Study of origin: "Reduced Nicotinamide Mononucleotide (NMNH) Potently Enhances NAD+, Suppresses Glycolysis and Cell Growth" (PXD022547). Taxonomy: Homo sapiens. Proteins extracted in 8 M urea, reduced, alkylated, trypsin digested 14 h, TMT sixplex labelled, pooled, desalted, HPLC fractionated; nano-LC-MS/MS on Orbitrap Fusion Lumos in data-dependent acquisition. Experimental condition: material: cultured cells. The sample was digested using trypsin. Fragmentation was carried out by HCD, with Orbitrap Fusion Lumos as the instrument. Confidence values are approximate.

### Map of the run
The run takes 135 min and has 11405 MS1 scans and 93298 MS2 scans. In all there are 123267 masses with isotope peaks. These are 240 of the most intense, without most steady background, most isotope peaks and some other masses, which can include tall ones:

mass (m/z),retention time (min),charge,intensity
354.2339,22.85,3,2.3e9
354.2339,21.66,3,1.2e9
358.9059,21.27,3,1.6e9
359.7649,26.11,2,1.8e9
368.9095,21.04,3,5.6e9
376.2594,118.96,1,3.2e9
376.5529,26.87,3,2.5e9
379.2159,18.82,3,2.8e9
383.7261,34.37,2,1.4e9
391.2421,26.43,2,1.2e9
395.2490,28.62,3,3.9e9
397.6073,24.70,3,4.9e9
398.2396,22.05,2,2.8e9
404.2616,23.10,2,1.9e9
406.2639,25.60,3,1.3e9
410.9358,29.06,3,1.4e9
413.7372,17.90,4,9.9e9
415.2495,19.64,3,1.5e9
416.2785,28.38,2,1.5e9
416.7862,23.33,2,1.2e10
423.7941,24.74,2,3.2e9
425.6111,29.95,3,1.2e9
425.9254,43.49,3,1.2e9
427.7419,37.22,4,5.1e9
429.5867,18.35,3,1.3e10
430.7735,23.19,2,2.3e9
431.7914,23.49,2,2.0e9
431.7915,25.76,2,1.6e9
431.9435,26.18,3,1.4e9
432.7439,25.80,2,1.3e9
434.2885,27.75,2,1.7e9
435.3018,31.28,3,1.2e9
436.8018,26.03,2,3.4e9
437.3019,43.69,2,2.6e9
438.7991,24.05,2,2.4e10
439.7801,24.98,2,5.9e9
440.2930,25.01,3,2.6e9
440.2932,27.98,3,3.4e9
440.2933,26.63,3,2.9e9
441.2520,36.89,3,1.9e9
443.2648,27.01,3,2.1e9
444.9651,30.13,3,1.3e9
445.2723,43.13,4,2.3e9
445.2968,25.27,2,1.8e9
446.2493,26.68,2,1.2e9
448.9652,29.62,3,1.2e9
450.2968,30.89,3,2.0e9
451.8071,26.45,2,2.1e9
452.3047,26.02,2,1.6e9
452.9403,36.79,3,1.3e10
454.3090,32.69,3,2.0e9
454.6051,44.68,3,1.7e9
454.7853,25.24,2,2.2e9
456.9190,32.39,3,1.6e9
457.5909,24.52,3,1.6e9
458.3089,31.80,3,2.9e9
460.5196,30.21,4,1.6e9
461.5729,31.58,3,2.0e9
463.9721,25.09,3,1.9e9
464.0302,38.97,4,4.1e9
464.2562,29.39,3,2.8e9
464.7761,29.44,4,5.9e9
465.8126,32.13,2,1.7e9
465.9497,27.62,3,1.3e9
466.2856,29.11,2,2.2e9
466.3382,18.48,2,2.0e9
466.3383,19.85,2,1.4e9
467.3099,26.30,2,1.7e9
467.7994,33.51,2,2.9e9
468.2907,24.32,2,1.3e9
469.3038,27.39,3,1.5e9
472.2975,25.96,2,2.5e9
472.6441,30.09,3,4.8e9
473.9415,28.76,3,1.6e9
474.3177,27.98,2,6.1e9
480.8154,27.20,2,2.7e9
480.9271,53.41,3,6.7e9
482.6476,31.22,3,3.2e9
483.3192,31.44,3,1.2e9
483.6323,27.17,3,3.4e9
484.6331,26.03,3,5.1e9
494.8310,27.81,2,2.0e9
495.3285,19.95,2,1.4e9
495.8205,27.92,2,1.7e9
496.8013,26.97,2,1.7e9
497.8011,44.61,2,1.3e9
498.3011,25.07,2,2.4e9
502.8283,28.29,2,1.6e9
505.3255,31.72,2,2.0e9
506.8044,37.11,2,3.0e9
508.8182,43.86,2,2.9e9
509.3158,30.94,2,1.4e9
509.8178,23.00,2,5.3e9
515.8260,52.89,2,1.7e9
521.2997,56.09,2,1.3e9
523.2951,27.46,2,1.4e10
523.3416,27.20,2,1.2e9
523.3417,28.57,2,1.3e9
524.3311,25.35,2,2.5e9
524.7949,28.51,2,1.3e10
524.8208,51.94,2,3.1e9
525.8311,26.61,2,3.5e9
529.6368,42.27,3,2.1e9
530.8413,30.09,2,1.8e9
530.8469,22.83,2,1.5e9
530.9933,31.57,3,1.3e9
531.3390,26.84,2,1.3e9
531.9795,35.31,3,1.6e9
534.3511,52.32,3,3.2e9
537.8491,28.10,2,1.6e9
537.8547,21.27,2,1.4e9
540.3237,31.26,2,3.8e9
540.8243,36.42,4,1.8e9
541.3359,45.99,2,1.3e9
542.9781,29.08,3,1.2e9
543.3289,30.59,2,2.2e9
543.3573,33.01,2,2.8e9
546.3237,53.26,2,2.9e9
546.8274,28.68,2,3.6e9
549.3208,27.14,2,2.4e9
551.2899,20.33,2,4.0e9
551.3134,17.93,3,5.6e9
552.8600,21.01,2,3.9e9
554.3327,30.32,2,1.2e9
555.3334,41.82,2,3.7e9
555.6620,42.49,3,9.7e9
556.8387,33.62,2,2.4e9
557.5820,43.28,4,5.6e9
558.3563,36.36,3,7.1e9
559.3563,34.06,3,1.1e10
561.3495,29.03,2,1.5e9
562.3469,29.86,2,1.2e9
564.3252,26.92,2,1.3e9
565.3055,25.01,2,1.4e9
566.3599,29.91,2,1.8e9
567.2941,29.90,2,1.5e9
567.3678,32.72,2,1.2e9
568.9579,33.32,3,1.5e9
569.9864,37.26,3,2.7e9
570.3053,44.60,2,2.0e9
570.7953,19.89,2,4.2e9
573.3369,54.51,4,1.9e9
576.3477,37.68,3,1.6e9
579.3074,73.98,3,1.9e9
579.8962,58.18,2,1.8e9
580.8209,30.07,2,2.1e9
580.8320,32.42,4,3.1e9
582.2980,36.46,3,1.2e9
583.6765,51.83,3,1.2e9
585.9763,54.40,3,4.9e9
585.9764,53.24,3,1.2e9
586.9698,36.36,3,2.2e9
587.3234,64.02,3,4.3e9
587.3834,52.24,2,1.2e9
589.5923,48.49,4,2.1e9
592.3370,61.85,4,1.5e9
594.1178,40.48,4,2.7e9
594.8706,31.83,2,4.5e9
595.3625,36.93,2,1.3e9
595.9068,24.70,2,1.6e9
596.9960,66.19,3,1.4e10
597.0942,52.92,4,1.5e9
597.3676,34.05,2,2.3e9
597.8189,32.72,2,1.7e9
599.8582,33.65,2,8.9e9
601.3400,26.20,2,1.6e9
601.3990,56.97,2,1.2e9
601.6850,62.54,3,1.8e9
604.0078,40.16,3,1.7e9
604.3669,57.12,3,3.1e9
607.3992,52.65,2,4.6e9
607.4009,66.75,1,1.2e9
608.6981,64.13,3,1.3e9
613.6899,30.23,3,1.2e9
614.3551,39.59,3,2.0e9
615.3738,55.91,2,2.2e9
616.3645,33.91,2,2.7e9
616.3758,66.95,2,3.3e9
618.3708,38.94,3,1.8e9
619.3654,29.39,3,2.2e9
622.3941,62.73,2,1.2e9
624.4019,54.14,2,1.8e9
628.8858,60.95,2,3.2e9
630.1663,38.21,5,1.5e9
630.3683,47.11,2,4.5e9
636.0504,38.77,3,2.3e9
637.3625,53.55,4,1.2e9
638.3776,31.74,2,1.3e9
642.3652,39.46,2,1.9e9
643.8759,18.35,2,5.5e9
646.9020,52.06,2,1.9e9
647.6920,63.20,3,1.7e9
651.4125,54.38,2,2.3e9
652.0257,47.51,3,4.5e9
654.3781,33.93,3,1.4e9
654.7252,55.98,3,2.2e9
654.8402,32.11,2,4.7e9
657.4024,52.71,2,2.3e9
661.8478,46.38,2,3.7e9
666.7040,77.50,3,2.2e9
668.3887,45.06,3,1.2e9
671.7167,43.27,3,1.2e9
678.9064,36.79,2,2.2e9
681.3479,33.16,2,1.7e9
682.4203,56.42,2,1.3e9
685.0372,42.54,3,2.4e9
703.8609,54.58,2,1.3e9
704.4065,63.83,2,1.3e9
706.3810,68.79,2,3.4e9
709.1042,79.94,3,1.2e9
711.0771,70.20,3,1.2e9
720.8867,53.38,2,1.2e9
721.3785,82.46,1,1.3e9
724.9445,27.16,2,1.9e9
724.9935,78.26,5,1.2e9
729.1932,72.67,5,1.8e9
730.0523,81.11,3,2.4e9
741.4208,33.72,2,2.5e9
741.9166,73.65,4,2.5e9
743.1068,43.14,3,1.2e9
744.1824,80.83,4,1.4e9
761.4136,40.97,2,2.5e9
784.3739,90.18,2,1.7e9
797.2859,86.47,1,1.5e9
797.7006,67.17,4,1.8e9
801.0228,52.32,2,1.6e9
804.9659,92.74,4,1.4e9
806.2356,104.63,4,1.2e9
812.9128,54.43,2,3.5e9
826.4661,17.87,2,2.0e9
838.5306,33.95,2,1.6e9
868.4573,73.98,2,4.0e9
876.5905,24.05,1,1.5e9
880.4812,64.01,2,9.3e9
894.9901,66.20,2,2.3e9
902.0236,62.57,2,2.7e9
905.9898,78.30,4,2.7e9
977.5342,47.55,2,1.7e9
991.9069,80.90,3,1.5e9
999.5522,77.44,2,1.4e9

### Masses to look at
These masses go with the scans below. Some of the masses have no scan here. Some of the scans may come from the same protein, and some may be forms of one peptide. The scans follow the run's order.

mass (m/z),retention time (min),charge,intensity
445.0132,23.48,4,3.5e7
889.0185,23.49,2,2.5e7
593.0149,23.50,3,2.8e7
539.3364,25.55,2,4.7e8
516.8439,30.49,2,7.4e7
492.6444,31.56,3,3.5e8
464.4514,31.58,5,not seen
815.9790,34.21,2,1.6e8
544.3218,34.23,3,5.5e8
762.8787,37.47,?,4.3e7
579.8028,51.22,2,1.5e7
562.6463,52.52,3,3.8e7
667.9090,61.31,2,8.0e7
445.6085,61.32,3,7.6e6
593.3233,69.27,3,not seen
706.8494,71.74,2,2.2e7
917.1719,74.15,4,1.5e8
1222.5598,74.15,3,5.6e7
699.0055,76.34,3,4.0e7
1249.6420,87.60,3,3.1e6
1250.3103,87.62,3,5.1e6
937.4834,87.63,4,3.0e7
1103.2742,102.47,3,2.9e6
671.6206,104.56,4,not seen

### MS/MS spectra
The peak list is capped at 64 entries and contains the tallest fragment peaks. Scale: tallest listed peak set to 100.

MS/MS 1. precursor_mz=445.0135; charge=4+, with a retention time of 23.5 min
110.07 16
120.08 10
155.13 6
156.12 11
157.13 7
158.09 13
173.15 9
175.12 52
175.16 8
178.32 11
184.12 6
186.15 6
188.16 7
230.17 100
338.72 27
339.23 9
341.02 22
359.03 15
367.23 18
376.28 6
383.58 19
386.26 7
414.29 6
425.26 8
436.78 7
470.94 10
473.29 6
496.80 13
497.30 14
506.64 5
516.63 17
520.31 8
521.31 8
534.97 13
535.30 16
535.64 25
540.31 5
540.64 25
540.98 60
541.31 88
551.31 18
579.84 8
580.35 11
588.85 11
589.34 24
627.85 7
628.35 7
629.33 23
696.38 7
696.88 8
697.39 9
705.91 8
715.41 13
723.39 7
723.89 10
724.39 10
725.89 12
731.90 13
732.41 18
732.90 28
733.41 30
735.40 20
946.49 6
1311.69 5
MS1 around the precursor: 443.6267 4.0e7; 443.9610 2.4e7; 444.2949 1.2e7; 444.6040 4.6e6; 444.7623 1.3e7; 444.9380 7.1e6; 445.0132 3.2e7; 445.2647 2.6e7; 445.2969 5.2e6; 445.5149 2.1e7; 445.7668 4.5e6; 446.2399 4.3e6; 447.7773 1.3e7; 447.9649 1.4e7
Fragment assignments:
ion	m/z
y1 +R	175.12
y4++ +K(tmt)SG	338.72
y6+++ +K(tmt)D	383.58
y8++ +FD	705.91
y8+++	470.94
b1 +(tmt)-H	367.23
b1++	184.12
b3 +FD	629.33
b5++ +K(tmt)D	551.31
y1-NH3	158.09
y8-NH3++	697.39
H immonium	110.07
F immonium	120.08
cleaved tag	230.17
Best match: (tmt)-HFDK(tmt)DK(tmt)SGR [strong]
Protein: Spectrin alpha chain, non-erythrocytic 1 (SPTAN1, Q13813)

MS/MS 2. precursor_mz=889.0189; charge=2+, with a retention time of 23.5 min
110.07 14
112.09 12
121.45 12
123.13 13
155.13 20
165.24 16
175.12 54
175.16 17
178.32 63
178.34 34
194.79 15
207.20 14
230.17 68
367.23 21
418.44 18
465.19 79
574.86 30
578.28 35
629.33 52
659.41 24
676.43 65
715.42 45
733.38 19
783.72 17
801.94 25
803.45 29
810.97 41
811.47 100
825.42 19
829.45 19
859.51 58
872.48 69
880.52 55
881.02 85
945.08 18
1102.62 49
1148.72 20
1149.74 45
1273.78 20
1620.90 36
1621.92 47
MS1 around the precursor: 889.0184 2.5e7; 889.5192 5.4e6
Same neutral mass as scan 1, at another charge and at about the same time. Shared peaks include that scan's b1, b3 and y1.
Fragment assignments:
ion	m/z
y1 +R	175.12
y4 +K(tmt)SG	676.43
y6 +K(tmt)D	1148.72
y6++	574.86
b1 +(tmt)-H	367.23
b3 +FD	629.33
y4-NH3	659.41
H immonium	110.07
R-NH3 immonium	112.09
cleaved tag	230.17
Best match: (tmt)-HFDK(tmt)DK(tmt)SGR [strong]
Protein: Spectrin alpha chain, non-erythrocytic 1 (SPTAN1, Q13813)

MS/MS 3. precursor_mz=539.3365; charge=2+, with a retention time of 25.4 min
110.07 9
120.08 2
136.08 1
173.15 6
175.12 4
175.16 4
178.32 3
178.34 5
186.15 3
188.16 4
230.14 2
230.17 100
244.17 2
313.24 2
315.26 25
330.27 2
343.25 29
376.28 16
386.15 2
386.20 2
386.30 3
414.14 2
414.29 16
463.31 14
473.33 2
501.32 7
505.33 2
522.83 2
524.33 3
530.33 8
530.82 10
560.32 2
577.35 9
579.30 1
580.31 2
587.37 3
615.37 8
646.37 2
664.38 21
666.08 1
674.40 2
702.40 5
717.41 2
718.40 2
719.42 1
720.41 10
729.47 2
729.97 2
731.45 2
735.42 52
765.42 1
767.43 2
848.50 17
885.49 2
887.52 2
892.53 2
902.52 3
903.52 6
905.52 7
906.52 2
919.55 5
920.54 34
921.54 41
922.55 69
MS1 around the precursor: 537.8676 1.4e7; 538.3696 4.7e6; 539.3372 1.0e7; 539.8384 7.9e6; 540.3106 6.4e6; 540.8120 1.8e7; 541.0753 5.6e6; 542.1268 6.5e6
Fragment assignments: none
Best match: none found

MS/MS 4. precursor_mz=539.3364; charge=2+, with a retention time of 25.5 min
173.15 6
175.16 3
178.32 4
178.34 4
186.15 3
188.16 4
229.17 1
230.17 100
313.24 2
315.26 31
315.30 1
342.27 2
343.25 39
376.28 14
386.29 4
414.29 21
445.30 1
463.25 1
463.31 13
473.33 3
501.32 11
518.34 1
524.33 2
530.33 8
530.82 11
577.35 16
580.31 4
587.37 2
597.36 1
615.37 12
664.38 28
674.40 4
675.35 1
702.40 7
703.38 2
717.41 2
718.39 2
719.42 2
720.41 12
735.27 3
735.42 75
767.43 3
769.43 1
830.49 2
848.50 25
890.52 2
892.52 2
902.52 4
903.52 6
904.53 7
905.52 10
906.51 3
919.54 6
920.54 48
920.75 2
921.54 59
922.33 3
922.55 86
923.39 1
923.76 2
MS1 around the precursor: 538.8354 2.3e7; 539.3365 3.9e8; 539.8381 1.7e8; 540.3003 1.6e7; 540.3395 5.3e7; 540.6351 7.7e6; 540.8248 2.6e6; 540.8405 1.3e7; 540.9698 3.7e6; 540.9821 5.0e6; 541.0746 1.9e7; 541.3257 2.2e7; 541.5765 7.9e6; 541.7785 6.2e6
Fragment assignments: none
Best match: none found

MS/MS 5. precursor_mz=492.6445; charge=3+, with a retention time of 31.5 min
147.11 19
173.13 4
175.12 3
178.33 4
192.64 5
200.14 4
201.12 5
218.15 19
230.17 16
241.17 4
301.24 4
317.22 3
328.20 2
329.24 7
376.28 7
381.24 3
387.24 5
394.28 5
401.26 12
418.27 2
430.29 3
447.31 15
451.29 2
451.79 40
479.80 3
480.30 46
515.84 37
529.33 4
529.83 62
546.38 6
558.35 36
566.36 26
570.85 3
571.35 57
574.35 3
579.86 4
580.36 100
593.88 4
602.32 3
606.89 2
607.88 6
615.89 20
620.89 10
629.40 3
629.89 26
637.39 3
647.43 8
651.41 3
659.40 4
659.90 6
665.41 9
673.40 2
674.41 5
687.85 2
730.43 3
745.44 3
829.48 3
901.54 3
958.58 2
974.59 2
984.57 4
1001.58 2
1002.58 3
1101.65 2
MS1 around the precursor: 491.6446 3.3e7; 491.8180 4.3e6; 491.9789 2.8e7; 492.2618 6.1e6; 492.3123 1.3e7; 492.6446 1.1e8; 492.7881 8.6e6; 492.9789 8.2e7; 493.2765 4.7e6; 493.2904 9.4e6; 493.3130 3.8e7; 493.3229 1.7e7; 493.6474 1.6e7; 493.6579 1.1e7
Fragment assignments:
ion	m/z
y1 +K(tmt)	376.28
y7++	451.79
y8++ +G	480.30
y9++ +V	529.83
y10++ +T	580.36
y10+++	387.24
b4	574.35
b5 +V	673.40
y10-H2O++	571.35
Best match: (tmt)-STVGVAVLSGK(tmt) [very weak]; or (tmt)-SIQPRAFAK(tmt) [very weak]
More than one sequence is compatible with the scan.
Protein: Kelch-like protein 5 (KLHL5, Q96PQ7), if the peptide is right

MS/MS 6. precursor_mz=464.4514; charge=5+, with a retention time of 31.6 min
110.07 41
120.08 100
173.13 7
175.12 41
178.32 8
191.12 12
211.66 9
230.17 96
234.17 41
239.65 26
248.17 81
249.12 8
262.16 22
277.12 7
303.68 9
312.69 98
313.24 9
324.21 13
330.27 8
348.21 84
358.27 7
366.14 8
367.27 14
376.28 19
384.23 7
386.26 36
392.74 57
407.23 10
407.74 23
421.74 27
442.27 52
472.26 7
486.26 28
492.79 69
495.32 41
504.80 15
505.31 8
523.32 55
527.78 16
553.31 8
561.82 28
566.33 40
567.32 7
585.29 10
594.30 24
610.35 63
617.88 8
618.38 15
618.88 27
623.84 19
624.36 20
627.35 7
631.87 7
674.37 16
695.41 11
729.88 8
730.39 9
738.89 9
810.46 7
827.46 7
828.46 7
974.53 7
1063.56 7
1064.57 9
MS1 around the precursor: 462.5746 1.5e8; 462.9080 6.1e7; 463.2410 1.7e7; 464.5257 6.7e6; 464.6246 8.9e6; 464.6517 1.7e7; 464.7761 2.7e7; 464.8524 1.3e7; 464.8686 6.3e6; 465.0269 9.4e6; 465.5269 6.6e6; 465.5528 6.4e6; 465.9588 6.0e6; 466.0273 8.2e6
Fragment assignments:
ion	m/z
y1 +R	175.12
y3++ +K(tmt)D	324.21
y4++ +H	392.74
y4+++	262.16
y5++ +V	442.27
y6++ +T	492.79
y7++ +F	566.33
y8++ +D	623.84
y9++ +T	674.37
y10++ +E	738.89
b2 +K(tmt)H	495.32
b2++	248.17
b3++ +E	312.69
b4 +A	695.41
b4++	348.21
b5++ +F	421.74
b6++ +E	486.26
b8++ +TD	594.30
y4-NH3++	384.23
y10-H2O++	729.88
b2-NH3++	239.65
b3-H2O++	303.68
b7-H2O++	527.78
b8-H2O++	585.29
b14-H2O++	1063.56
a1	330.27
internal-FT	249.12
internal-FE	277.12
internal-HK(tmt)D	610.35
H immonium	110.07
F immonium	120.08
cleaved tag	230.17
y10-H2O++ 13C	730.39
Best match: K(tmt)HEAFETDFTVHK(tmt)DR [very strong]
Protein: Spectrin alpha chain, non-erythrocytic 1 (SPTAN1, Q13813)

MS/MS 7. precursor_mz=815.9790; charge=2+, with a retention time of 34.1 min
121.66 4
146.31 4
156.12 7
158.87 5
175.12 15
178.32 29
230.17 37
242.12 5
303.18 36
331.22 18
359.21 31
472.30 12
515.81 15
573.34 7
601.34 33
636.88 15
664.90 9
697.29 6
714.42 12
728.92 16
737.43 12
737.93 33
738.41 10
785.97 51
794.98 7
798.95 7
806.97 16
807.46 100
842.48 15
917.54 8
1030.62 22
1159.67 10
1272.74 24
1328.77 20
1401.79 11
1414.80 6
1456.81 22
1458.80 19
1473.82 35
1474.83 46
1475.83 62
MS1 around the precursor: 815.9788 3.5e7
Fragment assignments:
ion	m/z
y1 +R	175.12
y2 +Q	303.18
y5 +QK(tmt)E	917.54
y6 +L	1030.62
y6++	515.81
y7 +E	1159.67
y8 +L	1272.74
y8++	636.88
b1 +(tmt)-E	359.21
b2 +L	472.30
b3 +E	601.34
b4 +L	714.42
b5 +Q	842.48
b7 +K(tmt)E	1328.77
b7++	664.90
b8++ +Q	728.92
a1	331.22
a3	573.34
prec-H2O++	806.97
prec-NH3++	807.46
cleaved tag	230.17
Best match: (tmt)-ELELQK(tmt)EQR [very strong]
Protein: Spectrin alpha chain, non-erythrocytic 1 (SPTAN1, Q13813)

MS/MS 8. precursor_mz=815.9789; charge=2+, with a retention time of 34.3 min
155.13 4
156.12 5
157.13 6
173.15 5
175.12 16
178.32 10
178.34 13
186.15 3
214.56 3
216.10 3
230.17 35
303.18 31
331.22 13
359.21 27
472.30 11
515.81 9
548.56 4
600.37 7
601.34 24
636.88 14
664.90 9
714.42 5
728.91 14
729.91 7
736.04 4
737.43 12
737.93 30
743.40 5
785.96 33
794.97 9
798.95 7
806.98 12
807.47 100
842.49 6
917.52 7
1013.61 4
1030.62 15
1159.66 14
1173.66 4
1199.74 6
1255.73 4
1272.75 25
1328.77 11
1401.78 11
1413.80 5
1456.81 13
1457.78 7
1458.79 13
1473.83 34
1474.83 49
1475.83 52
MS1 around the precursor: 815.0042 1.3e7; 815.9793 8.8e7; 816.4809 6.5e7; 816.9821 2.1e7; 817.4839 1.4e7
Same precursor as scan 7 and at about the same time. Shared peaks include that scan's y1, y2, y5, y6, y6++, y7, y8 and y8++.
Fragment assignments:
ion	m/z
y1 +R	175.12
y2 +Q	303.18
y5 +QK(tmt)E	917.52
y6 +L	1030.62
y6++	515.81
y7 +E	1159.66
y8 +L	1272.75
y8++	636.88
b1 +(tmt)-E	359.21
b2 +L	472.30
b3 +E	601.34
b4 +L	714.42
b5 +Q	842.49
b6 +K(tmt)	1199.74
b6++	600.37
b7 +E	1328.77
b7++	664.90
b8++ +Q	728.91
y6-NH3	1013.61
y8-NH3	1255.73
a1	331.22
prec-H2O++	806.98
prec-NH3++	807.47
cleaved tag	230.17
Best match: (tmt)-ELELQK(tmt)EQR [very strong]
Protein: Spectrin alpha chain, non-erythrocytic 1 (SPTAN1, Q13813)

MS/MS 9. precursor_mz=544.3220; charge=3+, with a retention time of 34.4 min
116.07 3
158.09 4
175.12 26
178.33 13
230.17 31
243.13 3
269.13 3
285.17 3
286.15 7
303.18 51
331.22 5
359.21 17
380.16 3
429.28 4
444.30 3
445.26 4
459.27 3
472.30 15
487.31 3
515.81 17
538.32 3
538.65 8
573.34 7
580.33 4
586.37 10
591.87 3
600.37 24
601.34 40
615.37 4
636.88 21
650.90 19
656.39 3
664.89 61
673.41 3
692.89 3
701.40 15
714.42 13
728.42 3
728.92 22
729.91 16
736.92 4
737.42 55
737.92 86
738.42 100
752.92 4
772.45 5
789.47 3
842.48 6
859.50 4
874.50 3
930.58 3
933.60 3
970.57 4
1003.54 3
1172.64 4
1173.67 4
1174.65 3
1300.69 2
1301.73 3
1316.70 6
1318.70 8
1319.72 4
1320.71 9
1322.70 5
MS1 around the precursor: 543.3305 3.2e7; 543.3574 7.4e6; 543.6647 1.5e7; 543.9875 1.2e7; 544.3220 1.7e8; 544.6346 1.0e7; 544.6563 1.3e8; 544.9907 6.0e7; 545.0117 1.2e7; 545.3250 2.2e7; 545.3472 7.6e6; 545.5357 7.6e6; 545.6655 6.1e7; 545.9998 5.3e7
Same neutral mass as scan 7, at another charge and at about the same time. Shared peaks include scan 7's b3, b4, b5, b7++, y1, y2, y6++ and y8++.
Fragment assignments:
ion	m/z
y1 +R	175.12
y2 +Q	303.18
y5++ +QK(tmt)E	459.27
y6++ +L	515.81
y7++ +E	580.33
y8++ +L	636.88
b1 +(tmt)-E	359.21
b2 +L	472.30
b3 +E	601.34
b4 +L	714.42
b5 +Q	842.48
b6++ +K(tmt)	600.37
b7++ +E	664.89
y1-NH3	158.09
y2-H2O	285.17
y2-NH3	286.15
y4-NH3	772.45
b6-NH3++	591.87
b7-NH3++	656.39
a1	331.22
a2	444.30
a3	573.34
prec-H2O+++	538.32
prec-NH3+++	538.65
internal-LE	243.13
internal-QK(tmt)E	615.37
cleaved tag	230.17
Best match: (tmt)-ELELQK(tmt)EQR [very strong]
Protein: Spectrin alpha chain, non-erythrocytic 1 (SPTAN1, Q13813)

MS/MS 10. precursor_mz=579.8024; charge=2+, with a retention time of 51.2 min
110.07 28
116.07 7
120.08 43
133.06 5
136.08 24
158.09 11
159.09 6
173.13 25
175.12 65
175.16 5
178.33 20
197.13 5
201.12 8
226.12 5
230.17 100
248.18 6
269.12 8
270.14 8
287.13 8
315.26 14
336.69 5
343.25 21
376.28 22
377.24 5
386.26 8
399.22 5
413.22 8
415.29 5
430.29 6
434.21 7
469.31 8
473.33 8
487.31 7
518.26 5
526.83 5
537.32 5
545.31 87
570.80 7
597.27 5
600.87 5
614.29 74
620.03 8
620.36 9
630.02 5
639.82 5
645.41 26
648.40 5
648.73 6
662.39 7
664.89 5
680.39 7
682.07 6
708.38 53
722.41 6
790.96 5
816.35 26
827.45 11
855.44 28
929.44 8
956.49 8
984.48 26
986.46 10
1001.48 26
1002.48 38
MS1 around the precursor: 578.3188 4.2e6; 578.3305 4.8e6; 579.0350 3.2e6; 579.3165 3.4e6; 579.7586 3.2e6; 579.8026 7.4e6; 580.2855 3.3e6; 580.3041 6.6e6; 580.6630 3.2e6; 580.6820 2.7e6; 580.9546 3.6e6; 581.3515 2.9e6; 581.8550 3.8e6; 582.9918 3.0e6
Fragment assignments:
ion	m/z
y1 +R	175.12
y4 +YFE	614.29
y6 +SD	816.35
b1 +(tmt)-I	343.25
b2 +S	430.29
b3 +D	545.31
b4 +Y	708.38
b5 +F	855.44
b6 +E	984.48
y1-NH3	158.09
y2-NH3	287.13
y3-NH3	434.21
y4-NH3	597.27
a1	315.26
a5	827.45
a6	956.49
prec-H2O++	570.80
F immonium	120.08
Y immonium	136.08
cleaved tag	230.17
Best match: (tmt)-ISDYFER [very strong]
Protein: Isoform 3 of Serine/threonine-protein kinase tousled-like 2 (TLK2, Q86UE8-3)

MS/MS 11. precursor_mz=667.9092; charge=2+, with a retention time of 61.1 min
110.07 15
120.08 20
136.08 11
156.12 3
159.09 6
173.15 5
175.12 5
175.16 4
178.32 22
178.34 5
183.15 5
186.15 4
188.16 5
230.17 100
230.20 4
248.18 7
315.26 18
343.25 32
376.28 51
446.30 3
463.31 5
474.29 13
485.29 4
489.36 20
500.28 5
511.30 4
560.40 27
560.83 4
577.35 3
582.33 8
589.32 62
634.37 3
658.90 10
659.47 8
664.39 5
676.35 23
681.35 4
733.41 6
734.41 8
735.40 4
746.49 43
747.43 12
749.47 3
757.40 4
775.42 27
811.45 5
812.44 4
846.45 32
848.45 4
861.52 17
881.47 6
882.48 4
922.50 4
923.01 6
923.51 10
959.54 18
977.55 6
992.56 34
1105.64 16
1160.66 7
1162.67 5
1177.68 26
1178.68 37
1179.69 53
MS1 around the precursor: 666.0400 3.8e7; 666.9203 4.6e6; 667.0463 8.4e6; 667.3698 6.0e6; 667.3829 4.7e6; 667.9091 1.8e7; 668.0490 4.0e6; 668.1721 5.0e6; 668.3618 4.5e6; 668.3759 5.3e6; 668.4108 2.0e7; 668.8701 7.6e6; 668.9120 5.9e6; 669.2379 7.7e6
Fragment assignments:
ion	m/z
y1 +K(tmt)	376.28
y2 +L	489.36
y3 +A	560.40
y4 +V	659.47
y5 +S	746.49
y6 +D	861.52
y7 +M	992.56
b1 +(tmt)-L	343.25
b2 +M	474.29
b3 +D	589.32
b4 +S	676.35
b5 +V	775.42
b6 +A	846.45
b7 +L	959.54
a1	315.26
a2	446.30
a5	747.43
prec-H2O++	658.90
cleaved tag	230.17
Best match: (tmt)-LMDSVALK(tmt) [very strong]
Protein: CXXC motif containing zinc binding protein (CZIB, Q9NWV4)

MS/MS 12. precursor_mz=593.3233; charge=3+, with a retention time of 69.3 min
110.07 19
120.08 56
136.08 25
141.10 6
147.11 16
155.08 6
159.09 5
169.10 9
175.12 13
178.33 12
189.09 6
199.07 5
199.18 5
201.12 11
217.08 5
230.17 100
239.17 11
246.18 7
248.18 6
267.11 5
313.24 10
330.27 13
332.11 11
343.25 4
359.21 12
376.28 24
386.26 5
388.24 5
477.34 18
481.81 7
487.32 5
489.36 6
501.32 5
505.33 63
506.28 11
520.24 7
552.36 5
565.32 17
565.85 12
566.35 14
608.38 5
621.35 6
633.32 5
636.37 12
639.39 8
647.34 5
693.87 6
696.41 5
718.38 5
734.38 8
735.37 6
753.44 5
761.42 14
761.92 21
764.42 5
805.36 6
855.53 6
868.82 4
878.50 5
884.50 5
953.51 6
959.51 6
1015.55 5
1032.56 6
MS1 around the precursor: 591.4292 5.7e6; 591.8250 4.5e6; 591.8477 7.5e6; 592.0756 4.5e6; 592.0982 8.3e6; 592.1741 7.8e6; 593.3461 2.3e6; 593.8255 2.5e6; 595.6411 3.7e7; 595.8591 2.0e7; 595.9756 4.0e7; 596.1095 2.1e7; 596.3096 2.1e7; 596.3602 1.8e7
Fragment assignments: none
Best match: unknown

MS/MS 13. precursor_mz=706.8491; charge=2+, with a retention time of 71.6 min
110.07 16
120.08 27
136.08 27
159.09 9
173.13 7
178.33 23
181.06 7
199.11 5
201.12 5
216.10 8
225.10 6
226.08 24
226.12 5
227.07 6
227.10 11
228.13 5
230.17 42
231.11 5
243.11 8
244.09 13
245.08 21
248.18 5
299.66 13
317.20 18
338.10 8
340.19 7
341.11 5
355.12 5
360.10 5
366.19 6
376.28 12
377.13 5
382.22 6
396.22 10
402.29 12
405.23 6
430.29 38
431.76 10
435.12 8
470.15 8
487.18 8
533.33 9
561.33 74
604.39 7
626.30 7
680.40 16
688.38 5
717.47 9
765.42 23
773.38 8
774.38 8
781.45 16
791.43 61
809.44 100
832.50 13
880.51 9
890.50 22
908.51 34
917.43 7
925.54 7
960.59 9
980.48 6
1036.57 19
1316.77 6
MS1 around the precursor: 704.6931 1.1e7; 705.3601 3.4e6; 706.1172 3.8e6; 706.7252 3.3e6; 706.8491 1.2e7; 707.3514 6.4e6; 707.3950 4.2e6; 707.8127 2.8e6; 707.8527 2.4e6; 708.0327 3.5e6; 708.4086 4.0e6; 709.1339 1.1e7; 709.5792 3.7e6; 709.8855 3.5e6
Fragment assignments:
ion	m/z
y3 +NED	377.13
b1 +(tmt)-S	317.20
b2 +I	430.29
b3 +M	561.33
b5 +FT	809.44
b6 +V	908.51
b7 +Q	1036.57
y2-H2O	245.08
y3-NH3	360.10
y4-H2O	487.18
b5-H2O	791.43
b6-H2O	890.50
a2	402.29
a3	533.33
a5	781.45
a6	880.51
internal-TV-CO	173.13
internal-TV	201.12
internal-NE-CO	216.10
internal-NE-H2O	226.08
internal-VQ	228.13
internal-QN	243.11
internal-NE	244.09
F immonium	120.08
cleaved tag	230.17
Best match: (tmt)-SIMFTVQNED [very strong]
Protein: Interleukin-18 (IL18, Q14116)

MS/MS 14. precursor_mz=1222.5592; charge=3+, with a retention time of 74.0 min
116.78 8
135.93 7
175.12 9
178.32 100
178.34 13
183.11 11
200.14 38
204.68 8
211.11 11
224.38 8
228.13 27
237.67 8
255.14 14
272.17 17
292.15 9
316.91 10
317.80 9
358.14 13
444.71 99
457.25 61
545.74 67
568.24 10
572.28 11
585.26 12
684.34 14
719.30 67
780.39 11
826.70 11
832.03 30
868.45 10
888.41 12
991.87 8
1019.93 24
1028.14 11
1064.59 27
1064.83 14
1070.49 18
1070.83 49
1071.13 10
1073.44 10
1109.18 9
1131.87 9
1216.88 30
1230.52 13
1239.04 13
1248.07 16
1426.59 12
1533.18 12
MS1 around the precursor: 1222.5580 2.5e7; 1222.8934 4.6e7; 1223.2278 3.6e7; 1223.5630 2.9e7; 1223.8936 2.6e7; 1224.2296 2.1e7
Fragment assignments:
ion	m/z
y1 +R	175.12
y2 +P	272.17
y4 +NA	457.25
y5 +D	572.28
y7 +C(cam)R	888.41
y7++	444.71
y9++ +SD	545.74
y12++ +MTD	719.30
y17++	1019.93
b2 +NL	228.13
b5 +NDQ	585.26
b6 +V	684.34
y2-NH3	255.14
y9-NH3	1073.44
y21-NH3++	1239.04
b2-NH3	211.11
b5-NH3	568.24
b7-NH3	780.39
a2	200.14
prec-NH3+++	1216.88
internal-NDQ	358.14
Best match: NLNDQVLFIDQGNRPLFEDMTDSDC(cam)RDNAPR [strong]
Protein: Interleukin-18 (IL18, Q14116)

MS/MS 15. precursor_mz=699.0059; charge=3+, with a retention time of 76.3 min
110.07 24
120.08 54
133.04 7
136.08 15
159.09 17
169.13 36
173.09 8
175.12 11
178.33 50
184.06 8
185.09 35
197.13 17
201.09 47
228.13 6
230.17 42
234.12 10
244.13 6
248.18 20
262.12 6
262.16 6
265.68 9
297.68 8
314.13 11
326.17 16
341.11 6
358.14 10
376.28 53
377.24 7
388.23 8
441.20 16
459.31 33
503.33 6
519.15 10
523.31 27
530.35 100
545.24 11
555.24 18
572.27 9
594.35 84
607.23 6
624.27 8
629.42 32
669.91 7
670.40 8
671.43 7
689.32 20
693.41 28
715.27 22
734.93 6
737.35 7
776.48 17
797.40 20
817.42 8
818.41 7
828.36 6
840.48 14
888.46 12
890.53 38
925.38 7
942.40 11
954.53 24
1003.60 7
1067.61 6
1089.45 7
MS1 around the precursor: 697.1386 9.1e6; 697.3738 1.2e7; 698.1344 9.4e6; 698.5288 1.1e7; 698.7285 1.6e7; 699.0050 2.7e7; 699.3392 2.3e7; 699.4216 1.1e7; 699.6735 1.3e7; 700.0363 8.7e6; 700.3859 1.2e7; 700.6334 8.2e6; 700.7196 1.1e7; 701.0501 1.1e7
Fragment assignments:
ion	m/z
y1 +K(tmt)	376.28
y2 +M(ox)	523.31
y2++	262.16
y3 +A	594.35
y3++	297.68
y4 +V	693.41
y5 +F	840.48
y6 +N	954.53
y7 +I	1067.61
b2 +(ac)-AA	185.09
b3 +E	314.13
y2-CH4SO	459.31
y3-CH4SO	530.35
y3-CH4SO++	265.68
y4-CH4SO	629.42
y5-CH4SO	776.48
y6-CH4SO	890.53
internal-EPV	326.17
internal-PVED	441.20
internal-EDNC(cam)	519.15
internal-PVEDN	555.24
internal-PVEDNC(cam)	715.27
F immonium	120.08
C(cam) immonium	133.04
cleaved tag	230.17
Best match: (ac)-AAEPVEDNC(cam)INFVAM(ox)K(tmt) [very strong]
Protein: Interleukin-18 (IL18, Q14116)

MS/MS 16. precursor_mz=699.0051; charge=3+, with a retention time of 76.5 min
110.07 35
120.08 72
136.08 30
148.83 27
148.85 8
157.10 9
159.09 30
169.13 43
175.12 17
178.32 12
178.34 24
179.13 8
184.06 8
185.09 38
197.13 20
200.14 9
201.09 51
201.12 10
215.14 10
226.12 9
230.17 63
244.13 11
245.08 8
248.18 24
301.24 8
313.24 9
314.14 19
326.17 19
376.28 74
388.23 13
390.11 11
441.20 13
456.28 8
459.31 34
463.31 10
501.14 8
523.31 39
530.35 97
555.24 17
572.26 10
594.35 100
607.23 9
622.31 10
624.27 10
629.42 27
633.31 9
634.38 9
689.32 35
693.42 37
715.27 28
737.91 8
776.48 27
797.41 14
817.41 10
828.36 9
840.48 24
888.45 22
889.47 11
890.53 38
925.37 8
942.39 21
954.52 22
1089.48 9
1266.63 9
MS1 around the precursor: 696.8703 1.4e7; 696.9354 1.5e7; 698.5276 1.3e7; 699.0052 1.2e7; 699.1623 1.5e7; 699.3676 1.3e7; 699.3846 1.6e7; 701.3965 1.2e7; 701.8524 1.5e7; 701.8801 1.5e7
The same precursor as scan 15 and at about the same time. Shared peaks include that scan's b2, b3, y1, y2, y3, y4, y5 and y6.
Fragment assignments:
ion	m/z
y1 +K(tmt)	376.28
y2 +M(ox)	523.31
y3 +A	594.35
y4 +V	693.42
y5 +F	840.48
y6 +N	954.52
b2 +(ac)-AA	185.09
b3 +E	314.14
y2-CH4SO	459.31
y3-CH4SO	530.35
y4-CH4SO	629.42
y5-CH4SO	776.48
y6-CH4SO	890.53
a2	157.10
internal-EPV	326.17
internal-DNC(cam)	390.11
internal-PVED	441.20
internal-PVEDN	555.24
internal-PVEDNC(cam)	715.27
F immonium	120.08
cleaved tag	230.17
Best match: (ac)-AAEPVEDNC(cam)INFVAM(ox)K(tmt) [very strong]
Protein: Interleukin-18 (IL18, Q14116)

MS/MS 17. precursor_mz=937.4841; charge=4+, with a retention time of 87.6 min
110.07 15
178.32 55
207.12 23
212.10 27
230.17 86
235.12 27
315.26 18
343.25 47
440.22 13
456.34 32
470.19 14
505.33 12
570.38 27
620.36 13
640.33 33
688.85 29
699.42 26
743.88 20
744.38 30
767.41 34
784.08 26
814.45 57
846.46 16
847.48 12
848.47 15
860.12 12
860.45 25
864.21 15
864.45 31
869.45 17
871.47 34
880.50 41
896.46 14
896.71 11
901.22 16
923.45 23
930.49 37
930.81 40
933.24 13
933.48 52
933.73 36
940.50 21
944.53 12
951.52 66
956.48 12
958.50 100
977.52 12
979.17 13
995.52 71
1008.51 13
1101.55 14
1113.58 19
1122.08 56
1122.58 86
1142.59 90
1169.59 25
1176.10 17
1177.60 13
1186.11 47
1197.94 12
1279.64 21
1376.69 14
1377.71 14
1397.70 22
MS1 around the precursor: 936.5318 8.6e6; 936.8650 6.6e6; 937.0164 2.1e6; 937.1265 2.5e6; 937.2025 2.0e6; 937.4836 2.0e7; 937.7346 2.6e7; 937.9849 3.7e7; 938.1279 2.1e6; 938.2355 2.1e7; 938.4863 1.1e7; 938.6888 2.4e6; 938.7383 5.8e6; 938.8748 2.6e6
Fragment assignments:
ion	m/z
y4	767.41
y5 +I	880.50
y6 +D	995.52
y7 +F	1142.59
y8 +H	1279.64
y8++	640.33
y9 +P	1376.69
y9++	688.85
y13++	923.45
y15+++ +FK(tmt)	784.08
y17+++ +LD	860.12
b1 +(tmt)-I	343.25
b2 +L	456.34
b3 +N	570.38
b4 +E	699.42
b5 +D	814.45
b6 +G	871.47
b7 +S	958.50
b9 +PN	1169.59
b11 +LD	1397.70
b13++ +FK(tmt)	951.52
b16++ +PED	1122.08
b17++ +Q	1186.11
b21+++	956.48
y6-H2O	977.52
y10-H2O++	743.88
y10-NH3++	744.38
b7-H2O	940.50
b16-NH3++	1113.58
b17-NH3++	1177.60
a1	315.26
internal-PH-CO	207.12
internal-PN	212.10
internal-PH	235.12
internal-PNLD	440.22
internal-PEDQ	470.19
internal-FK(tmt)	505.33
internal-DFK(tmt)	620.36
internal-PNLDFK(tmt)	944.53
H immonium	110.07
cleaved tag	230.17
y17+++ 13C	860.45
b16++ 13C	1122.58
y9 13C	1377.71
Best match: (tmt)-ILNEDGSPNLDFK(tmt)PEDQPHFDIK(tmt)DEF [very strong]
Protein: Neudesin (NENF, Q9UMX5)

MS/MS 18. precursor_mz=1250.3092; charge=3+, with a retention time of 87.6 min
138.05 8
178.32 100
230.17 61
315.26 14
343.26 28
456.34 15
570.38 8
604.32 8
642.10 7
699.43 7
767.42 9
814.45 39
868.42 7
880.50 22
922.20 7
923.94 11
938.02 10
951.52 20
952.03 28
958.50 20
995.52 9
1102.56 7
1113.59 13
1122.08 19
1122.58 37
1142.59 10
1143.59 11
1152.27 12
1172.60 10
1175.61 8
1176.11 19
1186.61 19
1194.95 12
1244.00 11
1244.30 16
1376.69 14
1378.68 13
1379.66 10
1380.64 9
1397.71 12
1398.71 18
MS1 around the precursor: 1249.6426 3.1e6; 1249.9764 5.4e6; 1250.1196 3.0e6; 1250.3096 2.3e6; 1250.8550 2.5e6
Fragment assignments:
ion	m/z
y4	767.42
y5 +I	880.50
y6 +D	995.52
y7 +F	1142.59
y9 +PH	1376.69
y15++	1175.61
b1 +(tmt)-I	343.26
b2 +L	456.34
b3 +N	570.38
b4 +E	699.43
b5 +D	814.45
b7 +GS	958.50
b11	1397.71
b13++ +FK(tmt)	951.52
b16++ +PED	1122.08
b16-NH3++	1113.59
a1	315.26
cleaved tag	230.17
b16++ 13C	1122.58
y7 13C	1143.59
y15++ 13C	1176.11
b11 13C	1398.71
Best match: (tmt)-ILNEDGSPNLDFK(tmt)PEDQPHFDIK(tmt)DEF with an M+2 precursor [weak]; or (tmt)-ILNEDGSPNLDFK(tmt)PEDQ(deam)PHFDIK(tmt)DEF with an M+1 precursor [very weak]
Deamidation and a 13C precursor both add about 1 Da.
Protein: Neudesin (NENF, Q9UMX5)

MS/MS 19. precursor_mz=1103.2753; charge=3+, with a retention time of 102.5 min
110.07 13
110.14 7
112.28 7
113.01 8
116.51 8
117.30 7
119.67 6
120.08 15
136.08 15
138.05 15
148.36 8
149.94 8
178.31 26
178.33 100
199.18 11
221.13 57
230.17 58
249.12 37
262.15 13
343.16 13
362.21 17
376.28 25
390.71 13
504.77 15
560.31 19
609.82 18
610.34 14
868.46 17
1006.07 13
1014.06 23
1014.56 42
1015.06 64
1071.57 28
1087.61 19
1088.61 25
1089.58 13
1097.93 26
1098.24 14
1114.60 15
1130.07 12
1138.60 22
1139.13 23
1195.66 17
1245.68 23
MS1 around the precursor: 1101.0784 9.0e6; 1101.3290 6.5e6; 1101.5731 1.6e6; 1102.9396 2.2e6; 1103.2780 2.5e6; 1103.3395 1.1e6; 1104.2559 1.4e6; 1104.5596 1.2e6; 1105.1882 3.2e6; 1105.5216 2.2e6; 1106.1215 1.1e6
Fragment assignments: none
Best match: not identified

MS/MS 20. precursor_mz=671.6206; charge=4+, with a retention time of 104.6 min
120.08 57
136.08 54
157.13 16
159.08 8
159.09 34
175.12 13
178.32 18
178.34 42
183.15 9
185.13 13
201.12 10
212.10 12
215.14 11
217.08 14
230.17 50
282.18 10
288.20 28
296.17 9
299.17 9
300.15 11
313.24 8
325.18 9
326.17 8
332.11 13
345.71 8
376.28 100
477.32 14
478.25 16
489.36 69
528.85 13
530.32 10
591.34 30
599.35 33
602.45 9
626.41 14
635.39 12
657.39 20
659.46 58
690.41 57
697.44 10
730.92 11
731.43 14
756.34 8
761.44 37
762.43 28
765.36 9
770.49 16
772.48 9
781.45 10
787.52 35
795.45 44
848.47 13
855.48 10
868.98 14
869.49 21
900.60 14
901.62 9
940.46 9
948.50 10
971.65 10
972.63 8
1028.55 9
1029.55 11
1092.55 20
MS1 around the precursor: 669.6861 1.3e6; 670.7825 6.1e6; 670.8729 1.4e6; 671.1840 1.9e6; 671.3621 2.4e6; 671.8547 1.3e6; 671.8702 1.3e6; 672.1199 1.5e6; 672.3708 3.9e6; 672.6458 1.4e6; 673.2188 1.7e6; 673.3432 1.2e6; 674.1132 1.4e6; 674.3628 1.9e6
Fragment assignments:
ion	m/z
y1 +K(tmt)	376.28
y2 +L	489.36
y3 +L	602.45
y4 +G	659.46
y5 +Q	787.52
y6 +I	900.60
y7 +A	971.65
b2 +(tmt)-M(ox)T	478.25
b3 +L	591.34
b4 +V	690.41
b5 +A	761.44
b6 +S	848.47
b8 +ED	1092.55
y5-NH3	770.49
b4-CH4SO	626.41
b5-CH4SO	697.44
b8-CH4SO	1028.55
internal-LA-CO	157.13
internal-AS	159.08
internal-LA	185.13
internal-TL	215.14
internal-SE	217.08
internal-IQG	299.17
internal-SED	332.11
Y immonium	136.08
cleaved tag	230.17
Best match: (tmt)-M(ox)TLVASEDYGDTLAAIQGLLK(tmt) [very strong]
Protein: Spectrin alpha chain, non-erythrocytic 1 (SPTAN1, Q13813)

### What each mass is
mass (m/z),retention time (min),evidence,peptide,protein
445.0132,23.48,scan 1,(tmt)-HFDK(tmt)DK(tmt)SGR,SPTAN1
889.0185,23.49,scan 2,(tmt)-HFDK(tmt)DK(tmt)SGR,SPTAN1
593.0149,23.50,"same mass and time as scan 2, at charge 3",(tmt)-HFDK(tmt)DK(tmt)SGR,SPTAN1
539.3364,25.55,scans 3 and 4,unknown,-
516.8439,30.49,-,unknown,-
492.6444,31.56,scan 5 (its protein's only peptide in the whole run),(tmt)-STVGVAVLSGK(tmt) (only a guess),"KLHL5, if the peptide is right (rests on one peptide)"
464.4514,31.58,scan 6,K(tmt)HEAFETDFTVHK(tmt)DR,SPTAN1
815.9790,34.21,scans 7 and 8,(tmt)-ELELQK(tmt)EQR,SPTAN1
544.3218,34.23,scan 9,(tmt)-ELELQK(tmt)EQR,SPTAN1
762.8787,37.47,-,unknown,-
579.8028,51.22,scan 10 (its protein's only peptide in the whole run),(tmt)-ISDYFER,TLK2 (rests on one peptide)
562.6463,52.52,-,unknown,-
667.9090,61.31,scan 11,(tmt)-LMDSVALK(tmt),CZIB
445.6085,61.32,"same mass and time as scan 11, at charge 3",(tmt)-LMDSVALK(tmt),CZIB
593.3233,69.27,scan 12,unknown,-
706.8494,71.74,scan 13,(tmt)-SIMFTVQNED,IL18
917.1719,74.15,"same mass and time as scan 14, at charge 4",NLNDQVLFIDQGNRPLFEDMTDSDC(cam)RDNAPR,IL18
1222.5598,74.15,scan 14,NLNDQVLFIDQGNRPLFEDMTDSDC(cam)RDNAPR,IL18
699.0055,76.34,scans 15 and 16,(ac)-AAEPVEDNC(cam)INFVAM(ox)K(tmt),IL18
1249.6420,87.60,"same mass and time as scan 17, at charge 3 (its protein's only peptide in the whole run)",(tmt)-ILNEDGSPNLDFK(tmt)PEDQPHFDIK(tmt)DEF,NENF (rests on one peptide)
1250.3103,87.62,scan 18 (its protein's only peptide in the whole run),(tmt)-ILNEDGSPNLDFK(tmt)PEDQPHFDIK(tmt)DEF with an M+2 precursor (uncertain),NENF (rests on one peptide)
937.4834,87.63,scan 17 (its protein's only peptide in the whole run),(tmt)-ILNEDGSPNLDFK(tmt)PEDQPHFDIK(tmt)DEF,NENF (rests on one peptide)
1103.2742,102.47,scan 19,unknown,-
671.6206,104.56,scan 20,(tmt)-M(ox)TLVASEDYGDTLAAIQGLLK(tmt),SPTAN1

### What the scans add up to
- Scans 1, 2, 6, 7, 8, 9 and 20: 4 peptides of Spectrin alpha chain, non-erythrocytic 1 (SPTAN1, Q13813). These scans cover residues 1890-1925, 2190-2198 and 2334-2342 of its 2472 residues.
- Scans 13, 14, 15 and 16: 3 peptides of Interleukin-18 (IL18, Q14116). These scans cover residues 2-17, 50-80 and 184-193 of its 193 residues.